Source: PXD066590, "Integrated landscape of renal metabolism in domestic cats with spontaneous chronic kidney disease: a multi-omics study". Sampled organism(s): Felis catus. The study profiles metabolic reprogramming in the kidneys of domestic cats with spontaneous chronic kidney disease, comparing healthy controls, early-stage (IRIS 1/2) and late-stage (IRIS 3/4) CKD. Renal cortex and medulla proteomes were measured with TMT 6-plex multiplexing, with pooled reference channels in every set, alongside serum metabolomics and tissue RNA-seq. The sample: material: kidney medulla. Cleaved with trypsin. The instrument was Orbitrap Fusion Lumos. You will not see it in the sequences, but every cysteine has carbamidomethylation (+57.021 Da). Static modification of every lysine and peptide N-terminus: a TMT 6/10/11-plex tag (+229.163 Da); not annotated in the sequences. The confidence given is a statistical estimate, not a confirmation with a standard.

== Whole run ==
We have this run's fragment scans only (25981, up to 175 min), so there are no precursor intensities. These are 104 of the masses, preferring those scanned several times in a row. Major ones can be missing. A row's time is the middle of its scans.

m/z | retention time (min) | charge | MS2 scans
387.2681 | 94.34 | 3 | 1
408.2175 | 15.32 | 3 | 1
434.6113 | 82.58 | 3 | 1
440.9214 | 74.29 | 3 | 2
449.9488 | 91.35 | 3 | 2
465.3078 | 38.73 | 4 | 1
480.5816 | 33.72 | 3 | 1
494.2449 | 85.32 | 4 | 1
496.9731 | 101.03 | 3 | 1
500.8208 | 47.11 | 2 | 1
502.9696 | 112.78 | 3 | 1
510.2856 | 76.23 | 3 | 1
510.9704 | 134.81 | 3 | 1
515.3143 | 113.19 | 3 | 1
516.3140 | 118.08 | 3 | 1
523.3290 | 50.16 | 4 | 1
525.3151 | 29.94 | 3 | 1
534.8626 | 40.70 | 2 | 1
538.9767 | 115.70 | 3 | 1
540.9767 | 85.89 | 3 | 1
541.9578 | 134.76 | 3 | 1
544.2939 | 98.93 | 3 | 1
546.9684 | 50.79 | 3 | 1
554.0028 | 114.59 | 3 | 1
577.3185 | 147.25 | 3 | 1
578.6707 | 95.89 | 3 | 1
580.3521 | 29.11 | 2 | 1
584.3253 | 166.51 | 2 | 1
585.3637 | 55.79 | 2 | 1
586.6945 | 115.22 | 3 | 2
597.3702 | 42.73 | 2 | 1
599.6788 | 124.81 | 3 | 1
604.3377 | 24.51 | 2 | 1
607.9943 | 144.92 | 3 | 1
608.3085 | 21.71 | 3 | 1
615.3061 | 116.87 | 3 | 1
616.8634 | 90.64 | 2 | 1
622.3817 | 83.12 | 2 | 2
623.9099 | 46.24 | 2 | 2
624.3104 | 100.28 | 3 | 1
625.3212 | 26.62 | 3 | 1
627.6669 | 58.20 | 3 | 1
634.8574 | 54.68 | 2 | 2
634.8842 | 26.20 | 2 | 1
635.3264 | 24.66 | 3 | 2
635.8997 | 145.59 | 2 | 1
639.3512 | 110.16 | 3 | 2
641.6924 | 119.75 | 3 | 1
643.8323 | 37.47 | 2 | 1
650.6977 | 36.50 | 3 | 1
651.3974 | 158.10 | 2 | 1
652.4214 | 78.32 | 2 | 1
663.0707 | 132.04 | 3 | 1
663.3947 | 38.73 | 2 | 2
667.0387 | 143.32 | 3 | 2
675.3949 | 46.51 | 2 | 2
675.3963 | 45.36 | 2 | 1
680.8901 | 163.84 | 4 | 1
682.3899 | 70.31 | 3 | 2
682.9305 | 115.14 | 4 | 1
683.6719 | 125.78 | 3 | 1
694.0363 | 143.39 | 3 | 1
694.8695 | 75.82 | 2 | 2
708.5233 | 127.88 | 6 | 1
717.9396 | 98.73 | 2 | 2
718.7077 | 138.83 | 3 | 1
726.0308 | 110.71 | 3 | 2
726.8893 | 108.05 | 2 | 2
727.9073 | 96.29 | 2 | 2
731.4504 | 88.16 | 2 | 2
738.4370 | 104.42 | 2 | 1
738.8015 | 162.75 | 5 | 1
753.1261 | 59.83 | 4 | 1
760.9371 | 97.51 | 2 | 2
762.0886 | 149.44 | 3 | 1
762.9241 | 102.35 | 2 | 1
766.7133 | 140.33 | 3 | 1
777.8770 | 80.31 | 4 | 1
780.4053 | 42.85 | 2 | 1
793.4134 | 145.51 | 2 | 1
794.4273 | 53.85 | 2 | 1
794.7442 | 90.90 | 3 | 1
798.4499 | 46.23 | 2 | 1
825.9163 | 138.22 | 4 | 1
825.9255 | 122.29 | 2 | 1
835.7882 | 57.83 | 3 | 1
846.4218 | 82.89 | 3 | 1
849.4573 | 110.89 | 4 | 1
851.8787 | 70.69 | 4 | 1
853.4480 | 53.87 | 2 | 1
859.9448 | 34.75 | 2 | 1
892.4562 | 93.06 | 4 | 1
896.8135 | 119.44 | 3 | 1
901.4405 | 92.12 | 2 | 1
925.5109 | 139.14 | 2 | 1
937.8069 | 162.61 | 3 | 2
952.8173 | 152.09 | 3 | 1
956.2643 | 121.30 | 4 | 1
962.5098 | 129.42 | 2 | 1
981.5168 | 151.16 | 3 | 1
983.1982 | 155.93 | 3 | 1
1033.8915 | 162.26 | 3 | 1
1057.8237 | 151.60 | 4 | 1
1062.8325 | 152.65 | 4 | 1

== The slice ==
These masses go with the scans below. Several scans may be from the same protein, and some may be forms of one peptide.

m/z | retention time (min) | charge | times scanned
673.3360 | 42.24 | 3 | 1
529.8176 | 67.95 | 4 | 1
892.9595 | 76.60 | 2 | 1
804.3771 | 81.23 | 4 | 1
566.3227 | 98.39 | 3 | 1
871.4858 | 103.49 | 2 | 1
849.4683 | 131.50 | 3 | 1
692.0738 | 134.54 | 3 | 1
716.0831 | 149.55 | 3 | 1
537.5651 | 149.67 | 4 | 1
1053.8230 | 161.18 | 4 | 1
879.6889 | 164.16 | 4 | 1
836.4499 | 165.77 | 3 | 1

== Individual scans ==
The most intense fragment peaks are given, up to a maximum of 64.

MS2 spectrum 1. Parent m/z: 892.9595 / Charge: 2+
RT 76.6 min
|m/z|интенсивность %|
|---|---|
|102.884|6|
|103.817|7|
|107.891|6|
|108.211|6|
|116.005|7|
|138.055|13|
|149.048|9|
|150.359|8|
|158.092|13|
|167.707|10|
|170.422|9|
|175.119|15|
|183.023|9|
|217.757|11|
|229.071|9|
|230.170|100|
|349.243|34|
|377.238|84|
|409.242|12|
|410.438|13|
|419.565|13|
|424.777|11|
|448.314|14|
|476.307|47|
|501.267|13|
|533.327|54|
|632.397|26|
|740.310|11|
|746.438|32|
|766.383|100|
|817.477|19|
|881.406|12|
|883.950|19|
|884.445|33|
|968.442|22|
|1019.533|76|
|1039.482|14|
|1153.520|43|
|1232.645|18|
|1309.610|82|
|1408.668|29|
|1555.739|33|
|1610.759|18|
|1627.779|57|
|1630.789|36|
Match: FVGVNASDVNYSAGR
Assignment confidence: 99%
From: Enoyl reductase (ER) domain-containing protein (ZADH2, A0ABI7X6C7)
Explained peaks: 158.092 [y1-NH3] | 175.119 [y1] | 230.170 [whole tag] | 349.243 [a1] | 377.238 [b1] | 448.314 [a2] | 476.307 [b2] | 533.327 [b3] | 632.397 [b4] | 746.438 [b5] | 766.383 [y7] | 817.477 [b6] | 881.406 [y8] | 883.950 [parent-H2O++] | 884.445 [parent-NH3++] | 968.442 [y9] | 1019.533 [b8] | 1039.482 [y10] | 1153.520 [y11] | 1232.645 [b10] | 1309.610 [y13] | 1408.668 [y14]

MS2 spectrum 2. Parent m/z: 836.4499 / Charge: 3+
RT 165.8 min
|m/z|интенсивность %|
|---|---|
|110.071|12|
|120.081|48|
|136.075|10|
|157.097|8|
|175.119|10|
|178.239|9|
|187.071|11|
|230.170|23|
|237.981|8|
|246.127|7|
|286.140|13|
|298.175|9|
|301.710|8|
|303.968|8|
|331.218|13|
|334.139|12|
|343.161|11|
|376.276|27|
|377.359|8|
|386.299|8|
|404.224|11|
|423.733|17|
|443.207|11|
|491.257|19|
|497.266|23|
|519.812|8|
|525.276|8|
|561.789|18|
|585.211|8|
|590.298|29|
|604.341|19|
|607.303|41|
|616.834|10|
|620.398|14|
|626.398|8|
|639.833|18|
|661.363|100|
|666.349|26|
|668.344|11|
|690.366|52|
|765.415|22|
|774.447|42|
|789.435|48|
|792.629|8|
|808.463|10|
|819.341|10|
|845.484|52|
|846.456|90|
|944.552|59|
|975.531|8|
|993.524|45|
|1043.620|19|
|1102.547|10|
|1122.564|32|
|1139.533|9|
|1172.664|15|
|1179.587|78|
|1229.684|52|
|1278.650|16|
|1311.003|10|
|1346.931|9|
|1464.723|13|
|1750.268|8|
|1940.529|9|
Match: TPFDVGFEGVGEVVALGLSASAR
Assignment confidence: 99%
From: Enoyl reductase (ER) domain-containing protein (ZADH2, A0ABI7X6C7)
Explained peaks: 120.081 [immonium F] | 157.097 [int VG] | 175.119 [y1] | 187.071 [int EG] | 230.170 [whole tag] | 286.140 [int EGV] | 331.218 [b1] | 334.139 [int GFE] | 343.161 [int EGVG] | 404.224 [y4] | 491.257 [y5] | 604.341 [y6] | 661.363 [y7] | 690.366 [b4] | 774.447 [y8] | 789.435 [b5] | 845.484 [y9] | 846.456 [b6] | 944.552 [y10] | 993.524 [b7] | 1043.620 [y11] | 1122.564 [b8] | 1172.664 [y12] | 1179.587 [b9] | 1229.684 [y13] | 1278.650 [b10] | 1464.723 [b12]

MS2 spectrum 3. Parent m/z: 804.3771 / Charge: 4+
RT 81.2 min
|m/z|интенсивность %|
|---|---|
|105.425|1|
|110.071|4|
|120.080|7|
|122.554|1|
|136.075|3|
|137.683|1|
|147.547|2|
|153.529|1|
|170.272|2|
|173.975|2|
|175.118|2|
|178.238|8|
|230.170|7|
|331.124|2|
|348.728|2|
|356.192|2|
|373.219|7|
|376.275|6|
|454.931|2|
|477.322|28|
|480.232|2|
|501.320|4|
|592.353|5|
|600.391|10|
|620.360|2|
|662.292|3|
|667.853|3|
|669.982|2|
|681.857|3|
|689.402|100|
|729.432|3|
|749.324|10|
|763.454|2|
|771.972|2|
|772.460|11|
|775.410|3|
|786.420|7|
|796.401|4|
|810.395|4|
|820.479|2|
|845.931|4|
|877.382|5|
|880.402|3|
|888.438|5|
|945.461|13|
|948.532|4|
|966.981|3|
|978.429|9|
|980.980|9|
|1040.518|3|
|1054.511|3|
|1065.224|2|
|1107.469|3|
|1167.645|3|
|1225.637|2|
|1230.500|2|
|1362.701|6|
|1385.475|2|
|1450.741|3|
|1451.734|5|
Match: SIAVYGQYGGHPCVGNAFETQSCEPTR
Assignment confidence: 99%
From: Complement component C7 (C7, A0ABI7YWA4)
Explained peaks: 110.071 [immonium H] | 120.080 [immonium F] | 136.075 [immonium Y] | 175.118 [y1] | 230.170 [whole tag] | 356.192 [y3-NH3] | 373.219 [y3] | 501.320 [b3] | 600.391 [b4] | 662.292 [y5] | 681.857 [b11++] | 749.324 [y6] | 763.454 [b5] | 810.395 [b13++] | 820.479 [b6] | 877.382 [y7] | 888.438 [b15++] | 945.461 [b16++] | 948.532 [b7] | 978.429 [y8] | 980.980 [b17++] | 1054.511 [b18++] | 1107.469 [y9] | 1225.637 [b10] | 1362.701 [b11]

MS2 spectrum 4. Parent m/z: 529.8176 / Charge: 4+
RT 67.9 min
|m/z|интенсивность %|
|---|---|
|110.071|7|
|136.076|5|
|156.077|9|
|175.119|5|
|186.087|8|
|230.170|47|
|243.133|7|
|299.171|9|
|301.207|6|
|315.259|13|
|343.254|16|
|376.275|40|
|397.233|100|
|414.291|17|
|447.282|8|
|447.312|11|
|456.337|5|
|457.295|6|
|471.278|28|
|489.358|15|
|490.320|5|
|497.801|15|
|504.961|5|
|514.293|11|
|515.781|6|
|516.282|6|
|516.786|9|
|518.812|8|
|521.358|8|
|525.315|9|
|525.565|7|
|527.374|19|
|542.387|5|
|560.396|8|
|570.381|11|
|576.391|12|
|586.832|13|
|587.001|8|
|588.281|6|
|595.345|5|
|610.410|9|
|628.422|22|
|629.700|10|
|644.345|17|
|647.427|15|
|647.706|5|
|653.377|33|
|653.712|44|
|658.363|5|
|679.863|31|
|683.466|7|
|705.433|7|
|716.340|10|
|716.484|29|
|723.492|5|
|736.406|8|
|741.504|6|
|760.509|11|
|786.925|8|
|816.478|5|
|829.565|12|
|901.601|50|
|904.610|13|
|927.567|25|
Match: ALLTLADGRRDESLK
Assignment confidence: 99%
From: Annexin (ANXA3, A0ABI7ZDA7)
Explained peaks: 230.170 [whole tag] | 301.207 [b1] | 376.275 [y1] | 397.233 [y8+++] | 414.291 [b2] | 471.278 [b11+++] | 489.358 [y2] | 514.293 [b12+++] | 525.315 [parent-H2O++++] | 525.565 [parent-NH3++++] | 527.374 [b3] | 576.391 [y3] | 586.832 [y8-NH3++] | 595.345 [y8++] | 610.410 [b4-H2O] | 628.422 [b4] | 644.345 [y9-NH3++] | 679.863 [y10-NH3++] | 705.433 [y4] | 723.492 [b5-H2O] | 736.406 [y11-NH3++] | 741.504 [b5] | 786.925 [y12-NH3++] | 927.567 [b7]

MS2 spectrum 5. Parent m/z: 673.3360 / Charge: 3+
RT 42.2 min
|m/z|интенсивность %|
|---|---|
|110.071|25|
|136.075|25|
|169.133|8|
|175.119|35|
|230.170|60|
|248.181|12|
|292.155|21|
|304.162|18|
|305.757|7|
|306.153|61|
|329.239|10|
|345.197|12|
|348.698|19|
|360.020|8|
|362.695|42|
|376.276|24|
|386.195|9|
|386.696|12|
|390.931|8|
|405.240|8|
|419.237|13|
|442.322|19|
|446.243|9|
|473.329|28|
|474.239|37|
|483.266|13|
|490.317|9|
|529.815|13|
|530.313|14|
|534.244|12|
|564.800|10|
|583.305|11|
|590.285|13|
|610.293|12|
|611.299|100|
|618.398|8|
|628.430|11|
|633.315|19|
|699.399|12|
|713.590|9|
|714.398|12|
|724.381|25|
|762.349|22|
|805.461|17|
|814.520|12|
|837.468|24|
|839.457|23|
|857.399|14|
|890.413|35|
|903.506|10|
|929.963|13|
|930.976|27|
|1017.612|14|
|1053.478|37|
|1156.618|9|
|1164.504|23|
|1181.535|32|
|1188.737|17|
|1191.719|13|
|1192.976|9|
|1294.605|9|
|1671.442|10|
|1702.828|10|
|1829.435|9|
Match: DEHLLQYQEVCAQR
Assignment confidence: 99%
From: peptidylprolyl isomerase (FKBP15, A0ABI7XIA3)
Explained peaks: 110.071 [immonium H] | 136.075 [immonium Y] | 175.119 [y1] | 230.170 [whole tag] | 306.153 [b3++] | 345.197 [b1] | 362.695 [b4++] | 419.237 [b5++] | 446.243 [a2] | 474.239 [b2] | 483.266 [b6++] | 534.244 [y4] | 564.800 [b7++] | 583.305 [a3] | 611.299 [b3] | 633.315 [y5] | 724.381 [b4] | 762.349 [y6] | 837.468 [b5] | 890.413 [y7] | 1053.478 [y8] | 1164.504 [y9-NH3] | 1181.535 [y9]

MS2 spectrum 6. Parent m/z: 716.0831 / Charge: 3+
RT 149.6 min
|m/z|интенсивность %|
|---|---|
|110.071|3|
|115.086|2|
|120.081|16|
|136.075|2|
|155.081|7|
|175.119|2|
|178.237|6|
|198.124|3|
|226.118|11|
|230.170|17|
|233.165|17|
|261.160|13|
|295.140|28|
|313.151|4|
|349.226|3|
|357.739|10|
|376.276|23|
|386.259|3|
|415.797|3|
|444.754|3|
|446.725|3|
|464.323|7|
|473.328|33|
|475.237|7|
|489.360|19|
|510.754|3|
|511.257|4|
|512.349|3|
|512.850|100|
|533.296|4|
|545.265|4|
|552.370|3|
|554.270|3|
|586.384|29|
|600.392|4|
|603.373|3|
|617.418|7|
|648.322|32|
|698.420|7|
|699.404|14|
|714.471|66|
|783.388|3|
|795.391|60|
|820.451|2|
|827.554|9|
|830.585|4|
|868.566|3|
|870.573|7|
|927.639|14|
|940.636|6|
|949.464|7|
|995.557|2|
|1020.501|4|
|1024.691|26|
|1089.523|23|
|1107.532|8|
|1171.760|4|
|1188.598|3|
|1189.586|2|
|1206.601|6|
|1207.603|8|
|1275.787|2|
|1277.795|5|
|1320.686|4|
Match: TAMDFPGASVILPQLK
Assignment confidence: 99%
From: Aminomethyltransferase (AMT, A0ABI7ZV58)
Explained peaks: 120.081 [immonium F] | 155.081 [int PG] | 198.124 [int PQ-CO] | 226.118 [int PQ] | 230.170 [whole tag] | 313.151 [int PGAS] | 349.226 [y4-NH3++] | 357.739 [y4++] | 376.276 [y1] | 489.360 [y2] | 533.296 [b3] | 600.392 [y3-NH3] | 617.418 [y3] | 648.322 [b4] | 714.471 [y4] | 795.391 [b5] | 827.554 [y5] | 940.636 [y6] | 949.464 [b7] | 1020.501 [b8] | 1089.523 [b9-H2O] | 1107.532 [b9] | 1188.598 [b10-H2O] | 1206.601 [b10] | 1207.603 [b10 M+1]

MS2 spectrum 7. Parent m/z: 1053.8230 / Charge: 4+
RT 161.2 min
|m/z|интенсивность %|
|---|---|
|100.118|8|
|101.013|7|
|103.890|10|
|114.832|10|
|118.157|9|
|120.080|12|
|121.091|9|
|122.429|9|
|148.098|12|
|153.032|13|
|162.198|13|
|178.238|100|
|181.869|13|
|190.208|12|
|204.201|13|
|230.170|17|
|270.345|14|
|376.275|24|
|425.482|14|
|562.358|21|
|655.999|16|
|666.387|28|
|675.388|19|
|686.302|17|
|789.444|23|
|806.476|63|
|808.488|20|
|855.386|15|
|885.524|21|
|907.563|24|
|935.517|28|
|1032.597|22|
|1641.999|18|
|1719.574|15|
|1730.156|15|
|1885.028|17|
Match: SHQLLVVQNTVEVAQFINNNPEFLQLAEPFWK with an M+1 precursor
Assignment confidence: 85%
From: Complement component C7 (C7, A0ABI7YWA4)
Explained peaks: 120.080 [immonium F] | 230.170 [whole tag] | 376.275 [y1] | 562.358 [y2] | 666.387 [b10-H2O++] | 675.388 [b10++] | 789.444 [b12++] | 806.476 [y4] | 808.488 [b5] | 907.563 [b6] | 935.517 [y5]

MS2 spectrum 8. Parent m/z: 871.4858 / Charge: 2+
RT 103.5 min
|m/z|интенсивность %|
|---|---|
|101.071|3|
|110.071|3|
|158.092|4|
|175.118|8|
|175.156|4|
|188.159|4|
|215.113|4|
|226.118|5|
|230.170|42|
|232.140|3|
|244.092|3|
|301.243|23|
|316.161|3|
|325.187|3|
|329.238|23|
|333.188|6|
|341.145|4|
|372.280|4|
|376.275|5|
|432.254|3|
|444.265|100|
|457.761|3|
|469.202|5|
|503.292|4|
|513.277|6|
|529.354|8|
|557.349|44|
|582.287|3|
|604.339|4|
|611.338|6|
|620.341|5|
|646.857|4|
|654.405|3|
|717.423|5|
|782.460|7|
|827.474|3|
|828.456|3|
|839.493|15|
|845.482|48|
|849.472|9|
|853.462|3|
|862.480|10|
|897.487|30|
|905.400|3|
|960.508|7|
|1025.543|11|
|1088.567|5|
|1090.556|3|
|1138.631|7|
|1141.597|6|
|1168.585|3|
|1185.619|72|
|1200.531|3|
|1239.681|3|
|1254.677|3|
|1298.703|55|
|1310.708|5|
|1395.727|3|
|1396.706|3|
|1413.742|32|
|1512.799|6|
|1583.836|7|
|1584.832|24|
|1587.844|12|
Match: VDLPQDQLTAVTGR
Assignment confidence: 99%
From: Malate dehydrogenase, mitochondrial (MDH2, K0J107)
Explained peaks: 101.071 [immonium Q] | 158.092 [y1-NH3] | 175.118 [y1] | 215.113 [y2-NH3] | 226.118 [int PQ] | 230.170 [whole tag] | 232.140 [y2] | 244.092 [int QD] | 301.243 [a1] | 316.161 [y3-NH3] | 329.238 [b1] | 333.188 [y3] | 341.145 [int PQD] | 432.254 [y4] | 444.265 [b2] | 469.202 [int PQDQ] | 503.292 [y5] | 529.354 [a3] | 557.349 [b3] | 582.287 [int PQDQL] | 604.339 [y6] | 654.405 [b4] | 717.423 [y7] | 782.460 [b5] | 827.474 [y8-H2O] | 828.456 [y8-NH3] | 845.482 [y8] | 862.480 [parent-H2O++] | 897.487 [b6] | 960.508 [y9] | 1025.543 [b7] | 1088.567 [y10] | 1138.631 [b8] | 1168.585 [y11-NH3] | 1185.619 [y11] | 1239.681 [b9] | 1298.703 [y12] | 1310.708 [b10] | 1395.727 [y13-H2O] | 1396.706 [y13-NH3] | 1413.742 [y13]

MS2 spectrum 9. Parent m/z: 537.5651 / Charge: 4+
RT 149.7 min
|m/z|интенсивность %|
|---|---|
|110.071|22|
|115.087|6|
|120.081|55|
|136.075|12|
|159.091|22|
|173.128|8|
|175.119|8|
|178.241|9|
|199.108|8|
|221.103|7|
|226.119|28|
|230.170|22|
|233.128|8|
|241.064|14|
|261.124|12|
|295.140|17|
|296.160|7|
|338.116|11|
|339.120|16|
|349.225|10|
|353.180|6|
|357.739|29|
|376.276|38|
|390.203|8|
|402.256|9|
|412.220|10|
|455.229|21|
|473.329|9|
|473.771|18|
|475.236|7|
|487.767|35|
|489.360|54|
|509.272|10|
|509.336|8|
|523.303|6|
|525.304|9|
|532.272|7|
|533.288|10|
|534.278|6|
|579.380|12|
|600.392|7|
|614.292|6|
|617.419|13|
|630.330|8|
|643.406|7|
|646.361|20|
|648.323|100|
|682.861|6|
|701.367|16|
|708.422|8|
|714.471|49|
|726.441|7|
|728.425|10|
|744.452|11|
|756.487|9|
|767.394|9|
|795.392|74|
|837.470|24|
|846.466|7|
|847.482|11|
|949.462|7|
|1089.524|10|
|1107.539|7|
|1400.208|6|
Match: TAMDFPGASVILPQLK with an M+1 precursor
Assignment confidence: 99%
From: Aminomethyltransferase (AMT, A0ABI7ZV58)
Explained peaks: 120.081 [immonium F] | 226.119 [int PQ] | 230.170 [whole tag] | 349.225 [y4-NH3++] | 357.739 [y4++] | 376.276 [y1] | 402.256 [b2] | 412.220 [int PGASV] | 489.360 [y2] | 525.304 [int PGASVI] | 600.392 [y3-NH3] | 617.419 [y3] | 648.323 [b4] | 714.471 [y4] | 767.394 [a5] | 795.392 [b5] | 949.462 [b7] | 1089.524 [b9-H2O] | 1107.539 [b9]

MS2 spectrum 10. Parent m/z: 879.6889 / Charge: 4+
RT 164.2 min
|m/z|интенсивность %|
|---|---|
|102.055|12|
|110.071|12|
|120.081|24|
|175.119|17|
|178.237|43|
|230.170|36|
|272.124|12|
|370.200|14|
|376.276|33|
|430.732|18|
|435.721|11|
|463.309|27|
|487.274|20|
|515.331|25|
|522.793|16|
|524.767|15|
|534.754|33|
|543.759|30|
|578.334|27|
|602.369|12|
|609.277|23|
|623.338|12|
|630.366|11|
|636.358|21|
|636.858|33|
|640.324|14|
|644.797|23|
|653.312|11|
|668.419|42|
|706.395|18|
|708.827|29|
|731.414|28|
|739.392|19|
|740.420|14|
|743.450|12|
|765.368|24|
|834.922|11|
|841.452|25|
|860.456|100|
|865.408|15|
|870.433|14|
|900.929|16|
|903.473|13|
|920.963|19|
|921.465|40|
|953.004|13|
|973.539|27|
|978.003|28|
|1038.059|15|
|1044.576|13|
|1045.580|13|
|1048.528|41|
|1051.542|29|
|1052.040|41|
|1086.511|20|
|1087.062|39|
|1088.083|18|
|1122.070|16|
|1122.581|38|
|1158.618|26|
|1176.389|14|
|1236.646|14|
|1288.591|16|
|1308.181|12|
Match: HSADVMSEMAQIAEALLQAGANPNMQDSK
Assignment confidence: 99%
From: Ankyrin repeat and FYVE domain containing 1 (ANKFY1, A0ABI7XGR6)
Explained peaks: 102.055 [immonium E] | 110.071 [immonium H] | 230.170 [whole tag] | 272.124 [int AEA] | 370.200 [b5++] | 376.276 [y1] | 435.721 [b6++] | 463.309 [y2] | 524.767 [y7++] | 534.754 [b8-H2O++] | 543.759 [b8++] | 578.334 [y3] | 609.277 [b9++] | 640.324 [b4] | 644.797 [b10++] | 706.395 [y4] | 708.827 [b11++] | 739.392 [b5] | 765.368 [b12++] | 865.408 [b14++] | 870.433 [b6] | 900.929 [b15++] | 1048.528 [y7] | 1086.511 [b8] | 1288.591 [b10]

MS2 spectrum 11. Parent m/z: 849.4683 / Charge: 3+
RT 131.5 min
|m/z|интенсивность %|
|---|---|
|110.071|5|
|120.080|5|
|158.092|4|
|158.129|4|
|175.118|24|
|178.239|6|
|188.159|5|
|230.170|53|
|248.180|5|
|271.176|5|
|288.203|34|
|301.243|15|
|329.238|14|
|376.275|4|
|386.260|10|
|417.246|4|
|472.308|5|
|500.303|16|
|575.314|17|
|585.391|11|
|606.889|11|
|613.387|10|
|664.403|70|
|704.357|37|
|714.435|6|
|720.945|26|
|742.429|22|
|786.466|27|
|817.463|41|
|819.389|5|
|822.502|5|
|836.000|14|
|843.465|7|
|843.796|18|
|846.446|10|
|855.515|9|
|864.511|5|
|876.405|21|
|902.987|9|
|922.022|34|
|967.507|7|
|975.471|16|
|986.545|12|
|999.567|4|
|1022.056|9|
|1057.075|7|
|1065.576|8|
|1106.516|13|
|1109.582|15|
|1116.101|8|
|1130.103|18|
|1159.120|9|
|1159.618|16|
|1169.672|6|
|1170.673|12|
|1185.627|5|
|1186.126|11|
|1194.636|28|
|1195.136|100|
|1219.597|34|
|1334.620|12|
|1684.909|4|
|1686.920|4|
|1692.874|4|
Match: VGNIEIKDLMVGDEASELR
Assignment confidence: 99%
From: Actin-related protein 2 (CORO2B, A0ABI7XA77)
Explained peaks: 158.092 [y1-NH3] | 175.118 [y1] | 230.170 [whole tag] | 271.176 [y2-NH3] | 288.203 [y2] | 301.243 [a1] | 329.238 [b1] | 386.260 [b2] | 417.246 [y3] | 472.308 [a3] | 500.303 [b3] | 575.314 [y5] | 585.391 [a4] | 606.889 [b7++] | 613.387 [b4] | 664.403 [b8++] | 704.357 [y6] | 714.435 [a5] | 720.945 [b9++] | 742.429 [b5] | 786.466 [b10++] | 819.389 [y7] | 836.000 [b11++] | 843.465 [parent-H2O+++] | 843.796 [parent-NH3+++] | 846.446 [y13++] | 855.515 [b6] | 864.511 [b12++] | 876.405 [y8] | 902.987 [y14++] | 922.022 [b13++] | 967.507 [y15++] | 975.471 [y9] | 986.545 [b14++] | 1022.056 [b15++] | 1057.075 [b16-NH3++] | 1065.576 [b16++] | 1106.516 [y10] | 1109.582 [y18++] | 1130.103 [b17++] | 1219.597 [y11] | 1334.620 [y12]

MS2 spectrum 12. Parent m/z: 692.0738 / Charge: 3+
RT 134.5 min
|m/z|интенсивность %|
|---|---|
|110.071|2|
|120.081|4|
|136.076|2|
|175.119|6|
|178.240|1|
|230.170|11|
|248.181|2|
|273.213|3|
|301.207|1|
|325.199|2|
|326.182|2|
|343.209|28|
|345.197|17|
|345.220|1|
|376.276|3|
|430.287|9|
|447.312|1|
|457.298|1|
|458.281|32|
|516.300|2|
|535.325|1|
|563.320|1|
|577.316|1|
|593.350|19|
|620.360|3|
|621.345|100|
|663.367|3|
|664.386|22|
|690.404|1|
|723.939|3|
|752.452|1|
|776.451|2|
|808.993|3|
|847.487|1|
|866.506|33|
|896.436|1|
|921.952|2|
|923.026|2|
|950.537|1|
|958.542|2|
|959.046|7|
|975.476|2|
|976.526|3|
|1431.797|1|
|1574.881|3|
Match: ANTFIAELKGLDPAR
Assignment confidence: 99%
From: Malate dehydrogenase, mitochondrial (MDH2, K0J107)
Explained peaks: 120.081 [immonium F] | 175.119 [y1] | 230.170 [whole tag] | 273.213 [a1] | 301.207 [b1] | 325.199 [y3-H2O] | 326.182 [y3-NH3] | 343.209 [y3] | 516.300 [b3] | 663.367 [b4] | 723.939 [b9++] | 752.452 [b10++] | 776.451 [b5] | 808.993 [b11++] | 847.487 [b6] | 866.506 [b12++] | 976.526 [b7]

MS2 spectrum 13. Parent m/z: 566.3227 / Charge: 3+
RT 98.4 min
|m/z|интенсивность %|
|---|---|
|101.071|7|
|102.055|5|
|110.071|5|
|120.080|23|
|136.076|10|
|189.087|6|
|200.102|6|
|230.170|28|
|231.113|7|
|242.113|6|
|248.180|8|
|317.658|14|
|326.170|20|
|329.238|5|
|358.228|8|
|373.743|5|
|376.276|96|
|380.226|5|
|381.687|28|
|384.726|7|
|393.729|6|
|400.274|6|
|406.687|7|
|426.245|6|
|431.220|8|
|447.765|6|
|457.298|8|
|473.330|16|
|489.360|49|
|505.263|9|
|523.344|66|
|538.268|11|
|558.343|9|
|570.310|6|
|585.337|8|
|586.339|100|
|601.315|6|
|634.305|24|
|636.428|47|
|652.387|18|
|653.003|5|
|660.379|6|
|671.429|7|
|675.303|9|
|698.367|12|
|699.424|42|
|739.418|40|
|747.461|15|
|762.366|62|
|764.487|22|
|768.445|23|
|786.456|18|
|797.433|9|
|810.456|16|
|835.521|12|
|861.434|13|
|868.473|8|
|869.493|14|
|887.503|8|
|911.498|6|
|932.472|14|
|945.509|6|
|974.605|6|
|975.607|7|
Match: GLGEISTASEFK
Assignment confidence: 99%
From: Neural cell adhesion molecule 1 (NCAM1, Q5G7G8)
Explained peaks: 102.055 [immonium E] | 120.080 [immonium F] | 189.087 [int ST] | 230.170 [whole tag] | 376.276 [y1] | 400.274 [b2] | 457.298 [b3] | 523.344 [y2] | 558.343 [a4] | 586.339 [b4] | 652.387 [y3] | 671.429 [a5] | 699.424 [b5] | 739.418 [y4] | 768.445 [b6-H2O] | 786.456 [b6] | 810.456 [y5] | 869.493 [b7-H2O] | 887.503 [b7] | 911.498 [y6]

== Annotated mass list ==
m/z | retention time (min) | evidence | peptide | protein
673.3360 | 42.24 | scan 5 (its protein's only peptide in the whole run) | DEHLLQYQEVCAQR | FKBP15 (rests on one peptide)
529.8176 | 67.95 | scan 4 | ALLTLADGRRDESLK | ANXA3
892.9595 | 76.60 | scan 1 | FVGVNASDVNYSAGR | ZADH2
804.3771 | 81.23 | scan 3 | SIAVYGQYGGHPCVGNAFETQSCEPTR | Complement component C7 (A0ABI7YWA4)
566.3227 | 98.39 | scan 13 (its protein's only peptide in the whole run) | GLGEISTASEFK | NCAM1 (rests on one peptide)
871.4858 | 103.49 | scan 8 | VDLPQDQLTAVTGR | MDH2
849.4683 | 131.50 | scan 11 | VGNIEIKDLMVGDEASELR | CORO2B
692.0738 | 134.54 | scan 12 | ANTFIAELKGLDPAR | MDH2
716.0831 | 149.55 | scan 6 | TAMDFPGASVILPQLK | AMT
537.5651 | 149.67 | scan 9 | TAMDFPGASVILPQLK with an M+1 precursor | AMT
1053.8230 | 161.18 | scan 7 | SHQLLVVQNTVEVAQFINNNPEFLQLAEPFWK with an M+1 precursor | Complement component C7 (A0ABI7YWA4)
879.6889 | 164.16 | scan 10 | HSADVMSEMAQIAEALLQAGANPNMQDSK | ANKFY1
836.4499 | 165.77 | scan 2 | TPFDVGFEGVGEVVALGLSASAR | ZADH2

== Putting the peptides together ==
- Scans 1 and 2: 2 peptides of Enoyl reductase (ER) domain-containing protein (ZADH2, A0ABI7X6C7). These scans cover residues 71-85 and 92-114 of its 377 residues.
- Scans 3 and 7: 2 peptides of Complement component C7 (C7, A0ABI7YWA4). These scans cover residues 72-98 and 268-299 of its 893 residues.
- Scans 8 and 12: 2 peptides of Malate dehydrogenase, mitochondrial (MDH2, K0J107). These scans cover residues 177-191 and 216-229 of its 338 residues.